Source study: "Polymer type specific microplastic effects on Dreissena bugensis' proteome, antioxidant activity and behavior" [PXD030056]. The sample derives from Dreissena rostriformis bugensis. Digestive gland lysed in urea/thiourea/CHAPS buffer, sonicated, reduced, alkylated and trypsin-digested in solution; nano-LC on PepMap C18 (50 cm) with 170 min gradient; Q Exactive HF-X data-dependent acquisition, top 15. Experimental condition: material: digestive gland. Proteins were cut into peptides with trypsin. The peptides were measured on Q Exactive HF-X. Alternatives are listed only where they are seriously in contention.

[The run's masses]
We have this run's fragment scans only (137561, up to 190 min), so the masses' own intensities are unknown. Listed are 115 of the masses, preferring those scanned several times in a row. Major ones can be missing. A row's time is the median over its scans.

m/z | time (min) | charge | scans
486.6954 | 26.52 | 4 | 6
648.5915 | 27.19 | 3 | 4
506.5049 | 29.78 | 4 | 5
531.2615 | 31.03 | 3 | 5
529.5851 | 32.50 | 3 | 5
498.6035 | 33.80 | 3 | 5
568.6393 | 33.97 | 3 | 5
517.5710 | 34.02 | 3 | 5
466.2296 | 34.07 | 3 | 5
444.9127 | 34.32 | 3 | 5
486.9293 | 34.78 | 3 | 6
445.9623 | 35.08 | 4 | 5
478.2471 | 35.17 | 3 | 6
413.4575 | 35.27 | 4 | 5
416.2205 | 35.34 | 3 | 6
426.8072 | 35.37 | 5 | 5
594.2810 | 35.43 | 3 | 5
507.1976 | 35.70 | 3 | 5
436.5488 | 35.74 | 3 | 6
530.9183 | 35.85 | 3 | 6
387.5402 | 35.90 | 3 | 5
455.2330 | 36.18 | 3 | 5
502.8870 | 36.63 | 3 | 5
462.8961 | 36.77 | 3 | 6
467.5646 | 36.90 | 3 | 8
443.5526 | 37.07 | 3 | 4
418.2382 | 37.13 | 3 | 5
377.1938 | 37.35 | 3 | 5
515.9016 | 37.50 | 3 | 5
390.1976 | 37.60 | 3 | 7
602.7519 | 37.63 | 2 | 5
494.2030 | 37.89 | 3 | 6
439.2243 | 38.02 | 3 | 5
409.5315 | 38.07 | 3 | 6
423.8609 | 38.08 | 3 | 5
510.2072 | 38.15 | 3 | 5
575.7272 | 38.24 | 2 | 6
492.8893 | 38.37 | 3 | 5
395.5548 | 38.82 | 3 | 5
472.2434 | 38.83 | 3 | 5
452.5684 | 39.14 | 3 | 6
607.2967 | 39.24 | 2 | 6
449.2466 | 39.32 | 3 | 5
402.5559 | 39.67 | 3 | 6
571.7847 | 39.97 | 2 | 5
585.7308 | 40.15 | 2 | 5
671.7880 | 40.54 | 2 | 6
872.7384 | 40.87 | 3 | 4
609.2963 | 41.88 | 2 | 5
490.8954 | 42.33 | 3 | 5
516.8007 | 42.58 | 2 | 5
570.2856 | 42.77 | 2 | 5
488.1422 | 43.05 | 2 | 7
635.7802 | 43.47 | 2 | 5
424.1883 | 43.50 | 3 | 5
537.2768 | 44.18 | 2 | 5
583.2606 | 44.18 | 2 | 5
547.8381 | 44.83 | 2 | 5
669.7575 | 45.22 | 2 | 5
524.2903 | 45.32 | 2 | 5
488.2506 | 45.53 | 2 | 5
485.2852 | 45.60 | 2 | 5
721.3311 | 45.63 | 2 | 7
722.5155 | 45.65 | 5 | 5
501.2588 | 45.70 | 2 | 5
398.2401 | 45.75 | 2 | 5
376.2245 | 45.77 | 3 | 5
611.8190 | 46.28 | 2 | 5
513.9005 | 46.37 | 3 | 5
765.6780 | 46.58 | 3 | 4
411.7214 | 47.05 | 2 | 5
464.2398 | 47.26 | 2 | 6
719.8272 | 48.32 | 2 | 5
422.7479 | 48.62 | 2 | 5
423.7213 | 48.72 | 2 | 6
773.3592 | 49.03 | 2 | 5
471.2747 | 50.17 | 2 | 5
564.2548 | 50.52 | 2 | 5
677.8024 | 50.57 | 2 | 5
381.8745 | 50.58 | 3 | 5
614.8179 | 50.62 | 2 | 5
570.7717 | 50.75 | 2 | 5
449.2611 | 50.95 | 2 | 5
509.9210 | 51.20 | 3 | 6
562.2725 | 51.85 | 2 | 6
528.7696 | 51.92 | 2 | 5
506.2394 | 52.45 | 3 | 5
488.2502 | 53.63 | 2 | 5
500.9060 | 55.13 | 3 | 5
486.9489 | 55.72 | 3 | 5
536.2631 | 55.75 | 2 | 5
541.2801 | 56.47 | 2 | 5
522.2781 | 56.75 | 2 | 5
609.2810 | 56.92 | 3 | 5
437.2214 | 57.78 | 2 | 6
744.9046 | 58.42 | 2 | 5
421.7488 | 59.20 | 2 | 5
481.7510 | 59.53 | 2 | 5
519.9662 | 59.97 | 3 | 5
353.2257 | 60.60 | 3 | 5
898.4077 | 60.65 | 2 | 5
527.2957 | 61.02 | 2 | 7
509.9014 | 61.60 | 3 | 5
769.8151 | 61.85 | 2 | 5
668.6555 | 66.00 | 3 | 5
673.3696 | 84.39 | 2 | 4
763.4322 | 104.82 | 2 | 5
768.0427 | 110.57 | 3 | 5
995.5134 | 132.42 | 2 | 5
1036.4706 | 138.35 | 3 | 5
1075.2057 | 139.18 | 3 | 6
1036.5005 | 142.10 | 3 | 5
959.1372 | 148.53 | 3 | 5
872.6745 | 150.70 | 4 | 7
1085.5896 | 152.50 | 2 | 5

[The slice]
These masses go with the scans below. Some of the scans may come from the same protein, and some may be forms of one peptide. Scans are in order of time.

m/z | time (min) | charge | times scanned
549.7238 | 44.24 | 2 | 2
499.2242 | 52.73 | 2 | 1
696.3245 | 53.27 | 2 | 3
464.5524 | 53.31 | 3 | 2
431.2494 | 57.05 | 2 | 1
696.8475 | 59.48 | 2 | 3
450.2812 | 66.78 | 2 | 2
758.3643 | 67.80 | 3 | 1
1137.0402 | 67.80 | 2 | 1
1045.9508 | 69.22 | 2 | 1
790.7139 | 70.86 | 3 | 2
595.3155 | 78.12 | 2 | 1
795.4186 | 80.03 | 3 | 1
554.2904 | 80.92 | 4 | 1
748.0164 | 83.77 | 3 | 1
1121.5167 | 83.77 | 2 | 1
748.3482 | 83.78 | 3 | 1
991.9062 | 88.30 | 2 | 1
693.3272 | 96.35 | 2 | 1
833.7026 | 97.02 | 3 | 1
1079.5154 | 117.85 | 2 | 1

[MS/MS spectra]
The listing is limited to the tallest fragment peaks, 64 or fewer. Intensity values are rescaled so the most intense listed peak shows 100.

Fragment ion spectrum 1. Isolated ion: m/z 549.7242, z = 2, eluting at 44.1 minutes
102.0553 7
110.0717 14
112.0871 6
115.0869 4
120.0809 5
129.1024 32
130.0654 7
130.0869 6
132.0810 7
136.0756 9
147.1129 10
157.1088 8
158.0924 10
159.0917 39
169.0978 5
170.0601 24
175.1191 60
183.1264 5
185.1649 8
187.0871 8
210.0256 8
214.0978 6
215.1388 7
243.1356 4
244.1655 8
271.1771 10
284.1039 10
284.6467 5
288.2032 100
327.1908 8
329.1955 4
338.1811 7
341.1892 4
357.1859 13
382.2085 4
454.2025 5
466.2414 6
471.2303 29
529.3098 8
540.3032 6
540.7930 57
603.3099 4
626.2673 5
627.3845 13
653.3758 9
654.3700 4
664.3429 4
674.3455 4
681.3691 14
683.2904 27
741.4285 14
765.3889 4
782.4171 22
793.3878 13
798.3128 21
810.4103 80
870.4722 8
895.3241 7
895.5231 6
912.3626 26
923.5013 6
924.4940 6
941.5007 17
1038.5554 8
Top hit: WNDGC(+57.02)QYR
P(correct): 99%
Competing matches: none
Fragment matches: imm R-NH3 = 112.0871; imm Y = 136.0756; y1-H2O = 157.1088; y1-NH3 = 158.0924; imm W = 159.0917; y1 = 175.1191; b2-NH3 = 284.1039; y2 = 338.1811; y3 = 466.2414; y4 = 626.2673; y5 = 683.2904; y6 = 798.3128; y7-NH3 = 895.3241; y7 = 912.3626

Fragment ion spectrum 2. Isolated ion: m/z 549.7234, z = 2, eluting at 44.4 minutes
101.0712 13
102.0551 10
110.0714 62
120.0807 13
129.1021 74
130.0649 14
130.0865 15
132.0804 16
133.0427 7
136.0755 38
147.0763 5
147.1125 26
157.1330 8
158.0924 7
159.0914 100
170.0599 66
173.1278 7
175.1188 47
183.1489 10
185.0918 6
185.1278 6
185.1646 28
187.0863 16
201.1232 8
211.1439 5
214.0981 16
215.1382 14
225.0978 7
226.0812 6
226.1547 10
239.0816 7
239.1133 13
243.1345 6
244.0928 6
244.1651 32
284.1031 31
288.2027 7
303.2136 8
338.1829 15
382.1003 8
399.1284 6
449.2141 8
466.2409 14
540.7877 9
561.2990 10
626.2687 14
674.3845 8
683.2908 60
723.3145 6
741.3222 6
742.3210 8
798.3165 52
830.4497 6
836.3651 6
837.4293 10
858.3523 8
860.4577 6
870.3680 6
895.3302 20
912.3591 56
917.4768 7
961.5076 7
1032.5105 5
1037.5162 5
The same precursor as scan 1 and at about the same time. Recurring here: that scan's y1, y2, y3, y4, y5, y6 and y7.
Top hit: WNDGC(+57.02)QYR
P(correct): 99%
Competing matches: none
Fragment matches: imm Q = 101.0712; imm C(cam) = 133.0427; imm Y = 136.0755; y1-NH3 = 158.0924; imm W = 159.0914; y1 = 175.1188; b2-NH3 = 284.1031; y2 = 338.1829; b3-NH3 = 399.1284; y3-NH3 = 449.2141; y3 = 466.2409; y4 = 626.2687; y5 = 683.2908; y6 = 798.3165; y7-NH3 = 895.3302; y7 = 912.3591

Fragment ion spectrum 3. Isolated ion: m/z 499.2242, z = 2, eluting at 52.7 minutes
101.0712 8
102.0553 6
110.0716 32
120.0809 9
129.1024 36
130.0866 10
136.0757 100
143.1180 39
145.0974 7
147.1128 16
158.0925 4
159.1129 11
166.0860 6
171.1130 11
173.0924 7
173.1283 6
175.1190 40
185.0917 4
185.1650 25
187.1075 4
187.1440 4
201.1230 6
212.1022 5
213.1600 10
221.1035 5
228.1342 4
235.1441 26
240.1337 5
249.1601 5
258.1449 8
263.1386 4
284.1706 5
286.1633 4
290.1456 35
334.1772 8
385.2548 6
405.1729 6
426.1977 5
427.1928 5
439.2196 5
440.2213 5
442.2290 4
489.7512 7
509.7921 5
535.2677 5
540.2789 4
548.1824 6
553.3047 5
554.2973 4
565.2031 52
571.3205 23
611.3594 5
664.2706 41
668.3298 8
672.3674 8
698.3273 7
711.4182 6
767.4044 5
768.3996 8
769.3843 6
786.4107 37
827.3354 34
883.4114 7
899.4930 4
Top hit: GLYVC(+57.02)DDR
P(correct): 99%
Competing matches: none
Fragment matches: imm Y = 136.0757; a2 = 143.1180; y1-NH3 = 158.0925; b2 = 171.1130; y1 = 175.1190; internal YV-CO = 235.1441; internal YV = 263.1386; y2 = 290.1456; b3 = 334.1772; y3 = 405.1729; y4-NH3 = 548.1824; y4 = 565.2031; y5 = 664.2706; y6 = 827.3354

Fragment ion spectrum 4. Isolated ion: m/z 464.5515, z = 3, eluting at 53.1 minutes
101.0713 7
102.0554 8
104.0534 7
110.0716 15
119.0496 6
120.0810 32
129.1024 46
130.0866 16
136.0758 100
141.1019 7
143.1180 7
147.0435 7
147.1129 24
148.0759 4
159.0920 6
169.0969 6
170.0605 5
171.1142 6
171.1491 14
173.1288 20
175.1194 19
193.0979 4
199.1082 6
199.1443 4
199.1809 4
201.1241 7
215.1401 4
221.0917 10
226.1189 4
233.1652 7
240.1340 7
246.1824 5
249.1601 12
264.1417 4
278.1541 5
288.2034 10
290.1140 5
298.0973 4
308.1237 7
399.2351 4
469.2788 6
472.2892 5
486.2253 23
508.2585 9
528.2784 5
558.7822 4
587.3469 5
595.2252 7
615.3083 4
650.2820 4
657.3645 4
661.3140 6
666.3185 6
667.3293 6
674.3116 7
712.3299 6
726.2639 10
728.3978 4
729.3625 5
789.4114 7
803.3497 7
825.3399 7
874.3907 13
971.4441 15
Top hit: YGSIPAQ(+0.98)C(+57.02)HMVK
P(correct): 99%
Competing matches: none
Fragment matches: imm M = 104.0534; imm H = 110.0716; y1-H2O = 129.1024; y1-NH3 = 130.0866; imm Y = 136.0758; y1 = 147.1129; a2 = 193.0979; b2 = 221.0917; y2 = 246.1824; b3-H2O = 290.1140; b3 = 308.1237; y8²⁺ = 486.2253; internal PAQ(+0.98)C(+57.02)H = 595.2252; y5 = 674.3116; y6 = 803.3497; y7 = 874.3907; y8 = 971.4441

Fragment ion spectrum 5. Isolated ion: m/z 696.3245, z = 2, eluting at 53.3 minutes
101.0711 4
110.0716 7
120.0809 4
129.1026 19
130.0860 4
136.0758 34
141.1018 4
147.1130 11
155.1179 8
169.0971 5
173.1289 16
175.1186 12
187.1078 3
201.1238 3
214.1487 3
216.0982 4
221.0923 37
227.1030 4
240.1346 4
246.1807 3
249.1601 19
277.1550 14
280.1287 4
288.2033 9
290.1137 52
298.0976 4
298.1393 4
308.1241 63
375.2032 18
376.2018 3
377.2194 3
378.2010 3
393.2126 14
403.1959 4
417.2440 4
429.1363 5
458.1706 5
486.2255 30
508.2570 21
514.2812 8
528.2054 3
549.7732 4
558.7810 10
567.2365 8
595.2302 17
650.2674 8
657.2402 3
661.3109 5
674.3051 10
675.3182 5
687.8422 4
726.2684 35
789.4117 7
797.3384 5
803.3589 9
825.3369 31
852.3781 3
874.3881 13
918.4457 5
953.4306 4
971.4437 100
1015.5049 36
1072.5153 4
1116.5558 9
Same neutral mass as scan 4, at another charge and at about the same time. Shared peaks include scan 4's b3, y1, y2, y5, y6, y7, y8 and y8²⁺.
Top hit: YGSIPAQ(+0.98)C(+57.02)HMVK
P(correct): 99%
Competing matches: none
Fragment matches: imm H = 110.0716; y1-H2O = 129.1026; y1-NH3 = 130.0860; imm Y = 136.0758; internal PA-CO = 141.1018; y1 = 147.1130; internal PA = 169.0971; internal SI-CO = 173.1289; internal SI = 201.1238; b2 = 221.0923; y2 = 246.1807; a3 = 280.1287; b3-H2O = 290.1137; internal C(+57.02)H = 298.0976; internal PAQ(+0.98) = 298.1393; b3 = 308.1241; y3 = 377.2194; b4-H2O = 403.1959; internal C(+57.02)HM = 429.1363; internal PAQ(+0.98)C(+57.02) = 458.1706; y8²⁺ = 486.2255; y4 = 514.2812; internal C(+57.02)HMV = 528.2054; internal PAQ(+0.98)C(+57.02)H = 595.2302; y5 = 674.3051; internal PAQ(+0.98)C(+57.02)HM = 726.2684; y6 = 803.3589; y7 = 874.3881; y8 = 971.4437

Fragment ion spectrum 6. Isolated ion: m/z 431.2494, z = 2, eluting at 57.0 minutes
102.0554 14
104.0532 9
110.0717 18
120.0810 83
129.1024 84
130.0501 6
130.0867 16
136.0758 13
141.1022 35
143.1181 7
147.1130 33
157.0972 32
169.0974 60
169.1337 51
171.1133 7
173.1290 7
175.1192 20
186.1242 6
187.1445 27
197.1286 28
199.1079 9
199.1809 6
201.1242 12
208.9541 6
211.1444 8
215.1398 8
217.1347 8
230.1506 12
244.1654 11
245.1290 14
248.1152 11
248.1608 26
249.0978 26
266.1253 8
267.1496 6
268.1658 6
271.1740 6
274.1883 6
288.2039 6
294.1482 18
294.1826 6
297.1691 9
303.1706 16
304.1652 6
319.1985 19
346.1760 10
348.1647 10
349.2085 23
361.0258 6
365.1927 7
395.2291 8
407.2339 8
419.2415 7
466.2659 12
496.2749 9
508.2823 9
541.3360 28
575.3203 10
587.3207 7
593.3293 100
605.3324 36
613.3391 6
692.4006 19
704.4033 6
Top hit: APVPFTTK as its M+1 isotope
P(correct): 99%
Competing matches: none
Fragment matches: imm F = 120.0810; y1-H2O = 129.1024; y1-NH3 = 130.0867; a2 = 141.1022; y1 = 147.1130; b2 = 169.0974; y2-H2O = 230.1506; y2 = 248.1608; b3 = 268.1658; internal PVP = 294.1826; y5²⁺ = 297.1691; internal PFT = 346.1760; y3 = 349.2085; y7²⁺ = 395.2291; y4 = 496.2749; y5-H2O = 575.3203; y5 = 593.3293; b6 = 613.3391; y6 = 692.4006

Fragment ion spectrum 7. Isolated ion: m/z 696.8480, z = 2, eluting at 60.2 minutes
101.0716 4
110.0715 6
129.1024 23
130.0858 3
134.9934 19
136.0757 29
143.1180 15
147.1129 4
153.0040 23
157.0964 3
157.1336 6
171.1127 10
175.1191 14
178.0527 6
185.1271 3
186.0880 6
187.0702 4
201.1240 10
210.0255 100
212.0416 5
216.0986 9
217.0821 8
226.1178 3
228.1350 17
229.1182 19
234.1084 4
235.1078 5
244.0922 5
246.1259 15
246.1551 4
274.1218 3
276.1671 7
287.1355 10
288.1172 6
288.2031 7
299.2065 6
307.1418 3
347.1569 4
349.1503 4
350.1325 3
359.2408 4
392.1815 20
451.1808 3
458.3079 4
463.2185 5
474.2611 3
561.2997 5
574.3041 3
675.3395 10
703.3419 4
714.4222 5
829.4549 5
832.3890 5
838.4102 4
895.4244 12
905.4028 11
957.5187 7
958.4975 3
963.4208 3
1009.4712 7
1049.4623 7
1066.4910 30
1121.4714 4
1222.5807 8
Top hit: AVGVGNGYNSGELR
P(correct): 99%
Competing matches: none
Fragment matches: imm Y = 136.0757; a2 = 143.1180; b2 = 171.1127; y1 = 175.1191; b3 = 228.1350; y2 = 288.2031; y4 = 474.2611; y5 = 561.2997; y6 = 675.3395; b9 = 832.3890; y7 = 838.4102; y8 = 895.4244; y9 = 1009.4712; y10-NH3 = 1049.4623; y10 = 1066.4910; y12 = 1222.5807

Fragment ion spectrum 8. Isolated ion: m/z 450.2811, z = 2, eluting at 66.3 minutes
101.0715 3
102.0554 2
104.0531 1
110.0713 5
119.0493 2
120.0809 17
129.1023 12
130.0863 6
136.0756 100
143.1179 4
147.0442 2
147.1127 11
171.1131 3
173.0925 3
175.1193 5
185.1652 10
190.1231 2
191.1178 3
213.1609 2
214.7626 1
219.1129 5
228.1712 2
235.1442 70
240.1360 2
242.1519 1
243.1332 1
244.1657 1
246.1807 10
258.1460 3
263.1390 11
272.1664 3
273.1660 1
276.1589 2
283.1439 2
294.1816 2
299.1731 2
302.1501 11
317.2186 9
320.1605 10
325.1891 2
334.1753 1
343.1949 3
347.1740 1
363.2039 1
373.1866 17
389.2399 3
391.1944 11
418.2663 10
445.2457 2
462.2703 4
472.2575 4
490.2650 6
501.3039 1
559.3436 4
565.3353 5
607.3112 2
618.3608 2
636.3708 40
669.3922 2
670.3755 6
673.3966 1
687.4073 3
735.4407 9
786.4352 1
Top hit: VIQGLLEK
P(correct): 80%
Competing matches: something else (20%)
Fragment matches: imm Q = 101.0715; imm E = 102.0554; y1-H2O = 129.1023; y1-NH3 = 130.0863; y1 = 147.1127; a2 = 185.1652; b2 = 213.1609; y2-H2O = 258.1460; y2 = 276.1589; y3 = 389.2399; y5 = 559.3436; y6-H2O = 669.3922; y6-NH3 = 670.3755; y6 = 687.4073; b7-H2O = 735.4407

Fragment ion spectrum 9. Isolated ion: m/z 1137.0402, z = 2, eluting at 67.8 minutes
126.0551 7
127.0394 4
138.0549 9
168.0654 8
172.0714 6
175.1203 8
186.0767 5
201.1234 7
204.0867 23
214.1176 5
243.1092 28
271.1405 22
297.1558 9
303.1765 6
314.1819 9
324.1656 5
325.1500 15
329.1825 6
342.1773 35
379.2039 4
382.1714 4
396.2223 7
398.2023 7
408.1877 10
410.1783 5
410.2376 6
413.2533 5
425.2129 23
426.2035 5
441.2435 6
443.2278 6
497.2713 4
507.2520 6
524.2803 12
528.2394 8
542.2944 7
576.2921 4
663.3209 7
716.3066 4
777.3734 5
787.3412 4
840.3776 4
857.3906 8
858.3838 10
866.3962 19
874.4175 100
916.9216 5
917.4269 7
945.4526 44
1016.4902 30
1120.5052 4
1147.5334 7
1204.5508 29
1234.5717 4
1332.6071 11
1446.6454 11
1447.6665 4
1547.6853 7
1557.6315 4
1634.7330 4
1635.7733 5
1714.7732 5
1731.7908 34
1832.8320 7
Top hit: VNGAVTPSTNQGMGAPNSC(+71.04)LQR
P(correct): 60%
Competing matches: something else (40%)
Fragment matches: internal NG = 172.0714; y1 = 175.1203; internal VT = 201.1234; b2 = 214.1176; internal NQ = 243.1092; b3 = 271.1405; y2 = 303.1765; a4 = 314.1819; b4-H2O = 324.1656; b4-NH3 = 325.1500; internal GAVT = 329.1825; b4 = 342.1773; b5 = 441.2435; b6-H2O = 524.2803; internal PSTNQ = 528.2394; b6 = 542.2944; y16-H2O²⁺ = 857.3906; y16²⁺ = 866.3962; y17²⁺ = 916.9216; y17²⁺+i = 917.4269; y9 = 1016.4902; y10 = 1147.5334; y11 = 1204.5508; y12 = 1332.6071; y13 = 1446.6454; y14 = 1547.6853; y15 = 1634.7330; y16-NH3 = 1714.7732; y16 = 1731.7908; y17 = 1832.8320

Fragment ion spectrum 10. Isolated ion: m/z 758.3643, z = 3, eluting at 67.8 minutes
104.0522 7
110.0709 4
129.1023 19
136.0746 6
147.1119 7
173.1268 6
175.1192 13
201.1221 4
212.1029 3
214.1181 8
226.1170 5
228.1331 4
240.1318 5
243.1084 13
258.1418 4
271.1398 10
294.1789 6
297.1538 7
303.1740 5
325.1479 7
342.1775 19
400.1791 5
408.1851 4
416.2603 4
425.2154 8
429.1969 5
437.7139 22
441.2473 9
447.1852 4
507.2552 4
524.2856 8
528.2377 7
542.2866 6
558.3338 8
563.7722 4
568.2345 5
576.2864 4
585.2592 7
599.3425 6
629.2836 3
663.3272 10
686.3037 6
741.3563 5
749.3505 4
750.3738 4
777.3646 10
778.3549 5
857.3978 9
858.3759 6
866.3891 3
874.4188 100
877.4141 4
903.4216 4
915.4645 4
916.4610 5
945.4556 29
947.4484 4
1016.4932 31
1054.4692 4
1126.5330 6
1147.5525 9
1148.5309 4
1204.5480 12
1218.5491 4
Top hit: VNGAVTPSTNQGMGAPNSC(+71.04)LQR
P(correct): 60%
Competing matches: something else (40%)
Fragment matches: imm M = 104.0522; y1 = 175.1192; b2 = 214.1181; internal GAP = 226.1170; internal GAV = 228.1331; internal NGA = 243.1084; b3 = 271.1398; y2 = 303.1740; b4-NH3 = 325.1479; b4 = 342.1775; internal PSTN = 400.1791; y3 = 416.2603; b5 = 441.2473; b6-H2O = 524.2856; internal PSTNQ = 528.2377; b6 = 542.2866; internal PSTNQG = 585.2592; y16-H2O²⁺ = 857.3978; y16²⁺ = 866.3891; y9 = 1016.4932; b12 = 1126.5330; y10 = 1147.5525; y11 = 1204.5480

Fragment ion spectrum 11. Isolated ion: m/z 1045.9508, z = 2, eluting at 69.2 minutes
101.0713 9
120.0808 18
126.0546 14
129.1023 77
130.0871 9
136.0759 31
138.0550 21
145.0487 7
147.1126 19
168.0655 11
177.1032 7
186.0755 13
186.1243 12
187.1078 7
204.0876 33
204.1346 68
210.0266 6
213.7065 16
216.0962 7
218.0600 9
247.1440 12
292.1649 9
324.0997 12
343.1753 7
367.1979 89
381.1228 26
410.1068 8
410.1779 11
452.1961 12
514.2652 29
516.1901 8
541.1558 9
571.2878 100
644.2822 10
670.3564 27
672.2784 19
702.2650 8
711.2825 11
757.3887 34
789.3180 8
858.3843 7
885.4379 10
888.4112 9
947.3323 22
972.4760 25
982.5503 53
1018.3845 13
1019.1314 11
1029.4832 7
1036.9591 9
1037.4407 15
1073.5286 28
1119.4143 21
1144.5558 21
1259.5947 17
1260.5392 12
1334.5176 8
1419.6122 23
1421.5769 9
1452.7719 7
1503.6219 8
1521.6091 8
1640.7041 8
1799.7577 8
Top hit: no reliable match

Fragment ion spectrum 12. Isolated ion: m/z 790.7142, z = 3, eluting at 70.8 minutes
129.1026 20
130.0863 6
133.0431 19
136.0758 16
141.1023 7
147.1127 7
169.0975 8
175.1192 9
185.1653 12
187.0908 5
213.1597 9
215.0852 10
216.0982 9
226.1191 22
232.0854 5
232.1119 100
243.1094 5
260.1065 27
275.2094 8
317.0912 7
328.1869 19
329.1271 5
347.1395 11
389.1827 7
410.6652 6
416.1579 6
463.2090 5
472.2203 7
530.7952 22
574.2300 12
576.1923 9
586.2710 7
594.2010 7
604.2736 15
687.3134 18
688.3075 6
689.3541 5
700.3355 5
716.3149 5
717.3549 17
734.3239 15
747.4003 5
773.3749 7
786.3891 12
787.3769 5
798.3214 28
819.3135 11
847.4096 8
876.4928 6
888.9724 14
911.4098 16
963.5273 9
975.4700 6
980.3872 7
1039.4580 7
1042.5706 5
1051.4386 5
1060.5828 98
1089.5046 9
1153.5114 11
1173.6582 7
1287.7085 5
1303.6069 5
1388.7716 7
Top hit: C(+57.02)VSSC(+57.02)PQYTNIPSTC(+57.02)QIVKK
P(correct): 99%
Competing matches: none
Fragment matches: y1-H2O = 129.1026; y1-NH3 = 130.0863; a1 = 133.0431; imm Y = 136.0758; y1 = 147.1127; internal IV-CO = 185.1653; internal IV = 213.1597; internal TN = 216.0982; internal PQ = 226.1191; a2 = 232.1119; b2 = 260.1065; y2 = 275.2094; b3-H2O = 329.1271; b3 = 347.1395; internal PQY = 389.1827; b4-H2O = 416.1579; y9²⁺ = 530.7952; internal PSTC(+57.02)Q = 574.2300; b5-H2O = 576.1923; b5 = 594.2010; internal PQYTN = 604.2736; internal PSTC(+57.02)QI = 687.3134; internal PQYTNI = 717.3549; b7 = 819.3135; y7 = 876.4928; y15²⁺ = 888.9724; y8 = 963.5273; y9-H2O = 1042.5706; y9 = 1060.5828; y10 = 1173.6582; y11 = 1287.7085; y12 = 1388.7716

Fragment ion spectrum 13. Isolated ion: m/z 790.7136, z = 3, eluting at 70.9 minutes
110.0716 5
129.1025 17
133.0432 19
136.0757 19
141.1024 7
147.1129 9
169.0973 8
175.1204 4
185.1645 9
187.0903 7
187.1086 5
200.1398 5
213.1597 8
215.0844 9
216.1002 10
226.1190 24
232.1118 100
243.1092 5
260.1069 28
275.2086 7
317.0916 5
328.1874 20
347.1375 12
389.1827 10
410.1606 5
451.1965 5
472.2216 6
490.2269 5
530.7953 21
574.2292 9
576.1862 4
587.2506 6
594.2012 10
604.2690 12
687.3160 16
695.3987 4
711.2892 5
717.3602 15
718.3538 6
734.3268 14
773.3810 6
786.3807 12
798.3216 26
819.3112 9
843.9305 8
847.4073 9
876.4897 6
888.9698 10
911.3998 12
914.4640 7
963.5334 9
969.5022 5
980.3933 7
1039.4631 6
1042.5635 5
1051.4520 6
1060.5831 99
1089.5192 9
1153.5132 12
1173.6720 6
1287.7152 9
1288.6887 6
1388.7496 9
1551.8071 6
The same precursor as scan 12 and at about the same time. Shared peaks include scan 12's y7, y8, y9, y9²⁺, y10, y11, y12 and y15²⁺.
Top hit: C(+57.02)VSSC(+57.02)PQYTNIPSTC(+57.02)QIVKK
P(correct): 99%
Competing matches: none
Fragment matches: y1-H2O = 129.1025; a1 = 133.0432; imm Y = 136.0757; y1 = 147.1129; internal VS-H2O = 169.0973; internal IV-CO = 185.1645; internal VS = 187.1086; internal IV = 213.1597; internal TN = 216.1002; internal PQ = 226.1190; a2 = 232.1118; b2 = 260.1069; y2 = 275.2086; b3 = 347.1375; internal PQY = 389.1827; internal PQYT = 490.2269; y9²⁺ = 530.7953; internal PSTC(+57.02)Q = 574.2292; b5-H2O = 576.1862; b5 = 594.2012; internal PQYTN = 604.2690; internal PSTC(+57.02)QI = 687.3160; internal PQYTNI = 717.3602; b7 = 819.3112; y7 = 876.4897; y15²⁺ = 888.9698; y8 = 963.5334; y9-H2O = 1042.5635; y9 = 1060.5831; y10 = 1173.6720; y11 = 1287.7152; y12 = 1388.7496; y13 = 1551.8071

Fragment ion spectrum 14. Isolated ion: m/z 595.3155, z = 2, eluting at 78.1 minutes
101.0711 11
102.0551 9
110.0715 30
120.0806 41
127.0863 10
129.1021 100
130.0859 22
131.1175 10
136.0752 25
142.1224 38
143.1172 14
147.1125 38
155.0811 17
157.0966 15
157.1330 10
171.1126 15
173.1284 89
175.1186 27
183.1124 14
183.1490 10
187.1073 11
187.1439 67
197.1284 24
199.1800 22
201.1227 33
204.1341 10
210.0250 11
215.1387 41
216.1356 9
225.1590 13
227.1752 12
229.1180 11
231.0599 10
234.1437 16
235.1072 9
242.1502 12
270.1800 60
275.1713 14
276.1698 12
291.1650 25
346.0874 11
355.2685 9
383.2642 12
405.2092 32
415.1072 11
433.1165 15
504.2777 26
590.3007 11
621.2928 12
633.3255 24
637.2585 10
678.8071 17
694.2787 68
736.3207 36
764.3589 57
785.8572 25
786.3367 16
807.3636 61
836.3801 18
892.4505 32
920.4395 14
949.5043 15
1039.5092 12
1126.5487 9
Top hit: GVLILGSC(+57.02)DAGK
P(correct): 99%
Competing matches: none
Fragment matches: a2 = 129.1021; y1-NH3 = 130.0859; y1 = 147.1125; b2 = 157.0966; y2-NH3 = 187.1073; y2 = 204.1341; b3 = 270.1800; y3 = 275.1713; a4 = 355.2685; b4 = 383.2642; y6 = 637.2585; y7 = 694.2787; y8 = 807.3636; y9 = 920.4395

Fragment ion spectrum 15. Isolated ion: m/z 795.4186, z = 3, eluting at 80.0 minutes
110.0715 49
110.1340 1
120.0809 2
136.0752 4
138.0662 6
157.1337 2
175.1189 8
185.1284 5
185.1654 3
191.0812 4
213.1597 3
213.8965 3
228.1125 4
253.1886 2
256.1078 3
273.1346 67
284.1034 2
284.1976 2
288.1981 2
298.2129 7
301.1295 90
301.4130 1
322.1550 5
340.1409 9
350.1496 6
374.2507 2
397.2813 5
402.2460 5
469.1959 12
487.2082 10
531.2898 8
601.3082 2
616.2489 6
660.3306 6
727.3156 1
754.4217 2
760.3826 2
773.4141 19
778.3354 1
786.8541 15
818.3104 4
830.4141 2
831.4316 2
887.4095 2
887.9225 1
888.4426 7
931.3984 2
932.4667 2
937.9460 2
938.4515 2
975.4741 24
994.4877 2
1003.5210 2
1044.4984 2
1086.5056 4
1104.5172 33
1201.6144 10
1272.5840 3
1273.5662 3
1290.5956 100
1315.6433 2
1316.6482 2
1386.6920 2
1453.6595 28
Top hit: IAIVITDGQSANPTATAAEADKAR
P(correct): 90%
Competing matches: none
Fragment matches: a2 = 157.1337; y1 = 175.1189; b2 = 185.1284; b3 = 298.2129; y3 = 374.2507; b4 = 397.2813; y12²⁺ = 601.3082; y8 = 831.4316; y19²⁺ = 937.9460; y19²⁺+i = 938.4515; y20²⁺ = 994.4877; y10 = 1003.5210; y12 = 1201.6144; y14 = 1386.6920

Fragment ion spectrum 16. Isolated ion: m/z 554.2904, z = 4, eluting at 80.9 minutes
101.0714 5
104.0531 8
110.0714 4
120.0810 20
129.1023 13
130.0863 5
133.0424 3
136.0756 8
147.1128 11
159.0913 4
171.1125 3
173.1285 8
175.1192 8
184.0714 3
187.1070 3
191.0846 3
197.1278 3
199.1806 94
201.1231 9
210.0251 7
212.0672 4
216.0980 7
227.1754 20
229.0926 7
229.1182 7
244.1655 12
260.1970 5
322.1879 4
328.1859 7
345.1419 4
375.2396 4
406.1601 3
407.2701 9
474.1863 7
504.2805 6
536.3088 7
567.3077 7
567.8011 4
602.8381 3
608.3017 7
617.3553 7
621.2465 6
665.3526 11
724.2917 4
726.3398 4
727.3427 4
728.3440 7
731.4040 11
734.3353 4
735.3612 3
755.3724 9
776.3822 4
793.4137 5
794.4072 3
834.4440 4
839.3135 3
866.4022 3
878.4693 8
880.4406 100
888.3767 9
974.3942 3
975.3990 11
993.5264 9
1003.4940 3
Top hit: LDVAPDKTHVGVVQFSNYPK
P(correct): 90%
Competing matches: none
Fragment matches: imm Q = 101.0714; imm H = 110.0714; imm F = 120.0810; y1-H2O = 129.1023; y1-NH3 = 130.0863; imm Y = 136.0756; y1 = 147.1128; a2 = 201.1231; b2 = 229.1182; y2 = 244.1655; b3 = 328.1859; y5 = 608.3017; y6 = 755.3724; y7-NH3 = 866.4022; y18²⁺ = 993.5264

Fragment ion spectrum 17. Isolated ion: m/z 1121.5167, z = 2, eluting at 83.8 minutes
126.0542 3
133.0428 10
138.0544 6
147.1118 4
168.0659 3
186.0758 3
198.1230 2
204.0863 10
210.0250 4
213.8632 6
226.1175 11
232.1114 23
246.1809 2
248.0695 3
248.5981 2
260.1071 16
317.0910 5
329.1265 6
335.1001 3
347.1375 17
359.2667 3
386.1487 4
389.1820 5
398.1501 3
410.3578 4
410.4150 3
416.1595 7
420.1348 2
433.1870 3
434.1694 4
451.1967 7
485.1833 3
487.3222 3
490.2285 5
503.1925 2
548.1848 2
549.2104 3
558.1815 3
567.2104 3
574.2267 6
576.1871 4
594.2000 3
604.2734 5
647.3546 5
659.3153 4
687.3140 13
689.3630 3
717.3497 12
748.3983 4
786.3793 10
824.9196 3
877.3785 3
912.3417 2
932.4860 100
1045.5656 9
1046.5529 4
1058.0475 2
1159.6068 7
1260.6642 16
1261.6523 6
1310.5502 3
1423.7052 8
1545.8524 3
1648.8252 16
Compared with scan 13, this peptide measures about 128.10 Da lighter. The peaks in common include scan 13's b2, b3, b5 and y1. Shifted by that mass: that scan's y7 to 748.3983 (y6 here), y9 to 932.4860 (y8 here), y10 to 1045.5656 (y9 here), y11 to 1159.6068 (y10 here), y12 to 1260.6642 (y11 here).
Top hit: C(+57.02)VSSC(+57.02)PQYTNIPSTC(+57.02)QIVK
P(correct): 99%
Competing matches: none
Fragment matches: a1 = 133.0428; y1 = 147.1118; internal PQ-CO = 198.1230; internal PQ = 226.1175; a2 = 232.1114; y2 = 246.1809; internal SC(+57.02) = 248.0695; b2 = 260.1071; internal SSC(+57.02)-H2O = 317.0910; b3-H2O = 329.1265; internal SSC(+57.02) = 335.1001; b3 = 347.1375; y3 = 359.2667; internal C(+57.02)PQ = 386.1487; internal PQY = 389.1820; b4-H2O = 416.1595; b4 = 434.1694; y4 = 487.3222; internal PQYT = 490.2285; internal C(+57.02)PQY = 549.2104; internal PSTC(+57.02)Q = 574.2267; b5-H2O = 576.1871; b5 = 594.2000; internal PQYTN = 604.2734; y5 = 647.3546; internal PSTC(+57.02)QI = 687.3140; internal PQYTNI = 717.3497; y6 = 748.3983; y14²⁺ = 824.9196; y8 = 932.4860; y9 = 1045.5656; y10 = 1159.6068; y11 = 1260.6642; b11 = 1310.5502; y12 = 1423.7052; y14 = 1648.8252

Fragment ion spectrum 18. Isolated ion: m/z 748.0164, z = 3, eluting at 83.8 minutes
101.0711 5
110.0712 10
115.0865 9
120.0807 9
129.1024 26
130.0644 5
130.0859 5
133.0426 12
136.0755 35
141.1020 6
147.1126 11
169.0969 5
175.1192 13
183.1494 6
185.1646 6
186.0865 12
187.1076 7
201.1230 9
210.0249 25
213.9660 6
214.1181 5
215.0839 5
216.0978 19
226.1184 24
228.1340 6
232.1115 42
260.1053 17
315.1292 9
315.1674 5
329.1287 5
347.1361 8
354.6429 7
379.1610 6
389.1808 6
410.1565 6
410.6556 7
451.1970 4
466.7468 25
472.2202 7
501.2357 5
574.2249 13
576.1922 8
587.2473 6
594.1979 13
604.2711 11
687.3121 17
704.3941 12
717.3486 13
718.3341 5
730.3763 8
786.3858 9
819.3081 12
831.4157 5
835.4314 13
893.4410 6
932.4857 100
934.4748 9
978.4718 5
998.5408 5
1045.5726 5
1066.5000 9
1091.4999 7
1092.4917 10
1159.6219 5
Same neutral mass as scan 17, at another charge and at about the same time. Recurring here: that scan's b2, b3, b5, y1, y8, y9 and y10.
Top hit: C(+57.02)VSSC(+57.02)PQYTNIPSTC(+57.02)QIVK
P(correct): 99%
Competing matches: none
Fragment matches: imm Q = 101.0711; y1-H2O = 129.1024; y1-NH3 = 130.0859; a1 = 133.0426; imm Y = 136.0755; y1 = 147.1126; internal VS-H2O = 169.0969; internal VS = 187.1076; internal TN = 216.0978; internal PQ = 226.1184; internal NI = 228.1340; a2 = 232.1115; b2 = 260.1053; b3-H2O = 329.1287; b3 = 347.1361; internal YTN = 379.1610; internal PQY = 389.1808; y8²⁺ = 466.7468; internal PSTC(+57.02)Q = 574.2249; b5-H2O = 576.1922; b5 = 594.1979; internal PQYTN = 604.2711; internal PSTC(+57.02)QI = 687.3121; b7 = 819.3081; y7 = 835.4314; y8 = 932.4857; y9 = 1045.5726; y10 = 1159.6219

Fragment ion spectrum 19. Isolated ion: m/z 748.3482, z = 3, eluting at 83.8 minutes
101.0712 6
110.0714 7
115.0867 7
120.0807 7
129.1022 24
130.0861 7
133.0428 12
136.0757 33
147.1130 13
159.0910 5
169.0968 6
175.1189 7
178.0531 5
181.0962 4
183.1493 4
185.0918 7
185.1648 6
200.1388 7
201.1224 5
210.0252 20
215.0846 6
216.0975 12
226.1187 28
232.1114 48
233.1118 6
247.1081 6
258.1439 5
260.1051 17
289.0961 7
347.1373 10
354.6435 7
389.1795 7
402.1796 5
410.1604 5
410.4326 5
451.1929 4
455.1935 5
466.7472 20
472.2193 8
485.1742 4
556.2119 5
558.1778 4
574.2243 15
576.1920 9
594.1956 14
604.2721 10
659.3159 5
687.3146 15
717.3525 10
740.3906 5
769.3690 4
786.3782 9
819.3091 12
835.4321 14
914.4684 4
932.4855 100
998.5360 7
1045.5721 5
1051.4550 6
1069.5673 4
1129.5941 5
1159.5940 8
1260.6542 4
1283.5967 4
Top hit: C(+57.02)VSSC(+57.02)PQYTNIPSTC(+57.02)QIVK as its M+1 isotope
P(correct): 99%
Competing matches: none
Fragment matches: imm Q = 101.0712; y1-H2O = 129.1022; y1-NH3 = 130.0861; a1 = 133.0428; imm Y = 136.0757; y1 = 147.1130; internal PS = 185.0918; internal TN = 216.0975; internal PQ = 226.1187; a2 = 232.1114; b2 = 260.1051; internal C(+57.02)Q = 289.0961; b3 = 347.1373; internal PQY = 389.1795; internal C(+57.02)QI = 402.1796; y8²⁺ = 466.7472; internal PSTC(+57.02)Q = 574.2243; b5-H2O = 576.1920; b5 = 594.1956; internal PQYTN = 604.2721; internal PSTC(+57.02)QI = 687.3146; internal PQYTNI = 717.3525; b7 = 819.3091; y7 = 835.4321; y8-H2O = 914.4684; y8 = 932.4855; y9 = 1045.5721; y10 = 1159.5940; y11 = 1260.6542

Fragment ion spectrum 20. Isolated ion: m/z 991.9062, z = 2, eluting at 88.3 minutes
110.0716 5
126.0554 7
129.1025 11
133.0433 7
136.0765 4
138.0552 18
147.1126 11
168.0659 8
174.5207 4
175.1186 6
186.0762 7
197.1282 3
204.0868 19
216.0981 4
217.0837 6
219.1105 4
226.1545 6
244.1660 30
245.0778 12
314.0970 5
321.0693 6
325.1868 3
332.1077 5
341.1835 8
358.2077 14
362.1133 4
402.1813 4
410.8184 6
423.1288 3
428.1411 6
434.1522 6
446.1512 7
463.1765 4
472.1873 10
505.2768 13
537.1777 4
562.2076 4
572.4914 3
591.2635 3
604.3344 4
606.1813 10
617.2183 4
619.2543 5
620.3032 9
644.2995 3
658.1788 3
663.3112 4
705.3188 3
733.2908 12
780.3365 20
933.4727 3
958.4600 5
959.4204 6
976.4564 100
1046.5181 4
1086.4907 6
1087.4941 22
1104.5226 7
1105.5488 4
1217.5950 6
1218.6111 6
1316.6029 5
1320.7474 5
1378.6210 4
Top hit: DESNC(+57.02)C(+57.02)LQPVC(+57.02)DFNPK
P(correct): 99%
Competing matches: none
Fragment matches: y1-H2O = 129.1025; imm C(cam) = 133.0433; y1 = 147.1126; internal PV = 197.1282; a2 = 217.0837; y2-H2O = 226.1545; y2 = 244.1660; b2 = 245.0778; b3-H2O = 314.0970; internal C(+57.02)C(+57.02) = 321.0693; internal QPV = 325.1868; b3 = 332.1077; y3-NH3 = 341.1835; y3 = 358.2077; internal SNC(+57.02) = 362.1133; internal C(+57.02)LQ = 402.1813; b4-H2O = 428.1411; internal C(+57.02)C(+57.02)L = 434.1522; b4 = 446.1512; internal PVC(+57.02)D = 472.1873; y4 = 505.2768; internal C(+57.02)DFN = 537.1777; internal C(+57.02)C(+57.02)LQ = 562.2076; b5 = 606.1813; internal PVC(+57.02)DF = 619.2543; y5 = 620.3032; y6 = 780.3365; y8-NH3 = 959.4204; y8 = 976.4564; y9-H2O = 1086.4907; y9-NH3 = 1087.4941; y9 = 1104.5226; y10 = 1217.5950

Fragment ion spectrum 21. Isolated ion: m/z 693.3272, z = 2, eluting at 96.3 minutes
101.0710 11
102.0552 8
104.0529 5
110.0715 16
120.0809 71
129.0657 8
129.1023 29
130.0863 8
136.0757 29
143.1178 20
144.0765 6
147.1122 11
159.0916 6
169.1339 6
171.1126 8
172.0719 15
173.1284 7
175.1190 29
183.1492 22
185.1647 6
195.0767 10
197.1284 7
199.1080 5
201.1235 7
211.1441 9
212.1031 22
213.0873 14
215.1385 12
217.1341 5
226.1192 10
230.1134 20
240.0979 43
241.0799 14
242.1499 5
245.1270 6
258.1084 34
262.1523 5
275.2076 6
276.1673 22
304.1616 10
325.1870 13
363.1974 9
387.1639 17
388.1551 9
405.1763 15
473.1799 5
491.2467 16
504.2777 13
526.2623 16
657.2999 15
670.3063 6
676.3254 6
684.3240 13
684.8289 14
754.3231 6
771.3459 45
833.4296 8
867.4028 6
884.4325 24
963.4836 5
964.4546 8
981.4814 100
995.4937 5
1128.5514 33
Top hit: QEFPLNMYTSR
P(correct): 99%
Competing matches: none
Fragment matches: a1 = 101.0710; imm E = 102.0552; imm M = 104.0529; imm F = 120.0809; imm Y = 136.0757; y1 = 175.1190; internal PL-CO = 183.1492; internal PL = 211.1441; a2 = 230.1134; b2-H2O = 240.0979; b2-NH3 = 241.0799; y2-NH3 = 245.1270; b2 = 258.1084; y2 = 262.1523; internal PLN = 325.1870; y3 = 363.1974; b3-H2O = 387.1639; b3-NH3 = 388.1551; b3 = 405.1763; y8²⁺ = 491.2467; y4 = 526.2623; y5 = 657.2999; precursor-H2O²⁺ = 684.3240; precursor-H2O²⁺+i = 684.8289; y6-NH3 = 754.3231; y6 = 771.3459; y7-NH3 = 867.4028; y7 = 884.4325; y8-NH3 = 964.4546; y8 = 981.4814; y9 = 1128.5514

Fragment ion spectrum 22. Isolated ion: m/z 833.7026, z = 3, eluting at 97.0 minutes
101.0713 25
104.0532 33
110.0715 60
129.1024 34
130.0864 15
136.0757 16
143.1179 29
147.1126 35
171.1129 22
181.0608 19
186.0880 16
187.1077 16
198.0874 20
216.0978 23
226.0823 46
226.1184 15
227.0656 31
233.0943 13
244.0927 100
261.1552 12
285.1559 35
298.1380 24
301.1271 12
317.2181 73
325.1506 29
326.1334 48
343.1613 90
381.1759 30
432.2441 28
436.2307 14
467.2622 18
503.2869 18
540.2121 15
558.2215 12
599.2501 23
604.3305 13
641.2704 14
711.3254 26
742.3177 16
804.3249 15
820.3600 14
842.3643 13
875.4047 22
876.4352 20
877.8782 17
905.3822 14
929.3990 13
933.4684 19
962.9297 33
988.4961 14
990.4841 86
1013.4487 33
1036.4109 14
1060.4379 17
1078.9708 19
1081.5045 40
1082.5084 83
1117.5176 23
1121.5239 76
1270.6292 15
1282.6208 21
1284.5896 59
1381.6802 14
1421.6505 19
Top hit: QDVMTGIDSMHYMGGGTNTADGLK
P(correct): 99%
Competing matches: none
Fragment matches: a1 = 101.0713; imm M = 104.0532; imm H = 110.0715; y1-H2O = 129.1024; y1-NH3 = 130.0864; imm Y = 136.0757; internal GI-CO = 143.1179; y1 = 147.1126; internal GI = 171.1129; a2 = 216.0978; b2-H2O = 226.0823; b2-NH3 = 227.0656; internal MT = 233.0943; b2 = 244.0927; internal HY = 301.1271; y3 = 317.2181; b3-H2O = 325.1506; b3-NH3 = 326.1334; b3 = 343.1613; y4 = 432.2441; y5 = 503.2869; b5-NH3 = 558.2215; b11-H2O²⁺ = 599.2501; y6 = 604.3305; y14²⁺ = 711.3254; y16²⁺ = 820.3600; b8-H2O = 842.3643; y9 = 876.4352; y17²⁺ = 877.8782; b9-H2O = 929.3990; y10 = 933.4684; y19²⁺ = 962.9297; y11 = 990.4841; y20²⁺ = 1013.4487; b10-H2O = 1060.4379; y21²⁺ = 1078.9708; y12 = 1121.5239; y13 = 1284.5896; y14 = 1421.6505

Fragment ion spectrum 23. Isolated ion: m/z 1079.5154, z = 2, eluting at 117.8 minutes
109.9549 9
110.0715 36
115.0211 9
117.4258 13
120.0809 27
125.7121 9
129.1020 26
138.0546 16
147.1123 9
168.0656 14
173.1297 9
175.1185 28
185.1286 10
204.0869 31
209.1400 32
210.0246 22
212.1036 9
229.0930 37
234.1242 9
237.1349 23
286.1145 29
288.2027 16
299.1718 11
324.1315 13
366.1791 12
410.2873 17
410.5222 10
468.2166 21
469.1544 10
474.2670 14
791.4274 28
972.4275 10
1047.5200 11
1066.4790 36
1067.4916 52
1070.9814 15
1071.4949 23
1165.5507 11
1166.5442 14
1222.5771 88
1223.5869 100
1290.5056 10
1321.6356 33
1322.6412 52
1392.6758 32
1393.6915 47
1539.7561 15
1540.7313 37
Top hit: NNGMSIFAVGVGNGYNSGELR as its M+2 isotope
P(correct): 99%
Competing matches: none
Fragment matches: imm F = 120.0809; y1 = 175.1185; b2 = 229.0930; b3 = 286.1145; y2 = 288.2027; y4 = 474.2670; y10 = 1066.4790; y10+i = 1067.4916; y11 = 1165.5507; y11+i = 1166.5442; y12 = 1222.5771; y12+i = 1223.5869; y13 = 1321.6356; y13+i = 1322.6412; y14 = 1392.6758; y15 = 1539.7561

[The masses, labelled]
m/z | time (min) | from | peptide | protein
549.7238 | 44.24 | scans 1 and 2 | WNDGC(+57.02)QYR | Uncharacterized protein (A0A9D4IFL1)
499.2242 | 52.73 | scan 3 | GLYVC(+57.02)DDR | Uncharacterized protein (A0A9D4IFL1)
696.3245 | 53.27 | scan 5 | YGSIPAQ(+0.98)C(+57.02)HMVK | Uncharacterized protein (A0A9D4IFL1)
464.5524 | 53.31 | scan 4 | YGSIPAQ(+0.98)C(+57.02)HMVK | Uncharacterized protein (A0A9D4IFL1)
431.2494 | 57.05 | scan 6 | APVPFTTK as its M+1 isotope | Uncharacterized protein (A0A9D4IFL1)
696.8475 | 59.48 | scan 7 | AVGVGNGYNSGELR | Uncharacterized protein (A0A9D4IFL1)
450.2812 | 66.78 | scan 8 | VIQGLLEK (uncertain) | Signal recognition particle receptor subunit beta (A0A9D4H4N2), if the peptide is right
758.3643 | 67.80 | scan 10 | VNGAVTPSTNQGMGAPNSC(+71.04)LQR (uncertain) | Uncharacterized protein (A0A9D4IFL1), if the peptide is right
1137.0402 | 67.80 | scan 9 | VNGAVTPSTNQGMGAPNSC(+71.04)LQR (uncertain) | Uncharacterized protein (A0A9D4IFL1), if the peptide is right
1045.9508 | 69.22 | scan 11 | unknown | -
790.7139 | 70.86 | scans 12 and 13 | C(+57.02)VSSC(+57.02)PQYTNIPSTC(+57.02)QIVKK | Uncharacterized protein (A0A9D4IFL1)
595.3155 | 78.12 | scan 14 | GVLILGSC(+57.02)DAGK | Signal recognition particle receptor subunit beta (A0A9D4H4N2)
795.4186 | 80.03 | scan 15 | IAIVITDGQSANPTATAAEADKAR | a variant or close relative of Uncharacterized protein (A0A9D4IFL1)
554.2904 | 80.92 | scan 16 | LDVAPDKTHVGVVQFSNYPK | Uncharacterized protein (A0A9D4IFL1)
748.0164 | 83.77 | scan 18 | C(+57.02)VSSC(+57.02)PQYTNIPSTC(+57.02)QIVK | Uncharacterized protein (A0A9D4IFL1)
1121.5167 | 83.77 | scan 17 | C(+57.02)VSSC(+57.02)PQYTNIPSTC(+57.02)QIVK | Uncharacterized protein (A0A9D4IFL1)
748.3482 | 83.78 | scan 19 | C(+57.02)VSSC(+57.02)PQYTNIPSTC(+57.02)QIVK as its M+1 isotope | Uncharacterized protein (A0A9D4IFL1)
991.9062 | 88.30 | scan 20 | DESNC(+57.02)C(+57.02)LQPVC(+57.02)DFNPK | Uncharacterized protein (A0A9D4IFL1)
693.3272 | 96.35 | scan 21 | QEFPLNMYTSR | Uncharacterized protein (A0A9D4IFL1)
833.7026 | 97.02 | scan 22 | QDVMTGIDSMHYMGGGTNTADGLK | Uncharacterized protein (A0A9D4IFL1)
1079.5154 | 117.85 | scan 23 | NNGMSIFAVGVGNGYNSGELR as its M+2 isotope | Uncharacterized protein (A0A9D4IFL1)

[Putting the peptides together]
- Scans 1, 2, 3, 4, 5, 6, 7, 12, 13, 15, 16, 17, 18, 19, 20, 21, 22 and 23: 13 peptides of Uncharacterized protein (DPMN_171461, A0A9D4IFL1, Dreissena polymorpha) or of its close relatives. Scans 9 and 10 may belong here too.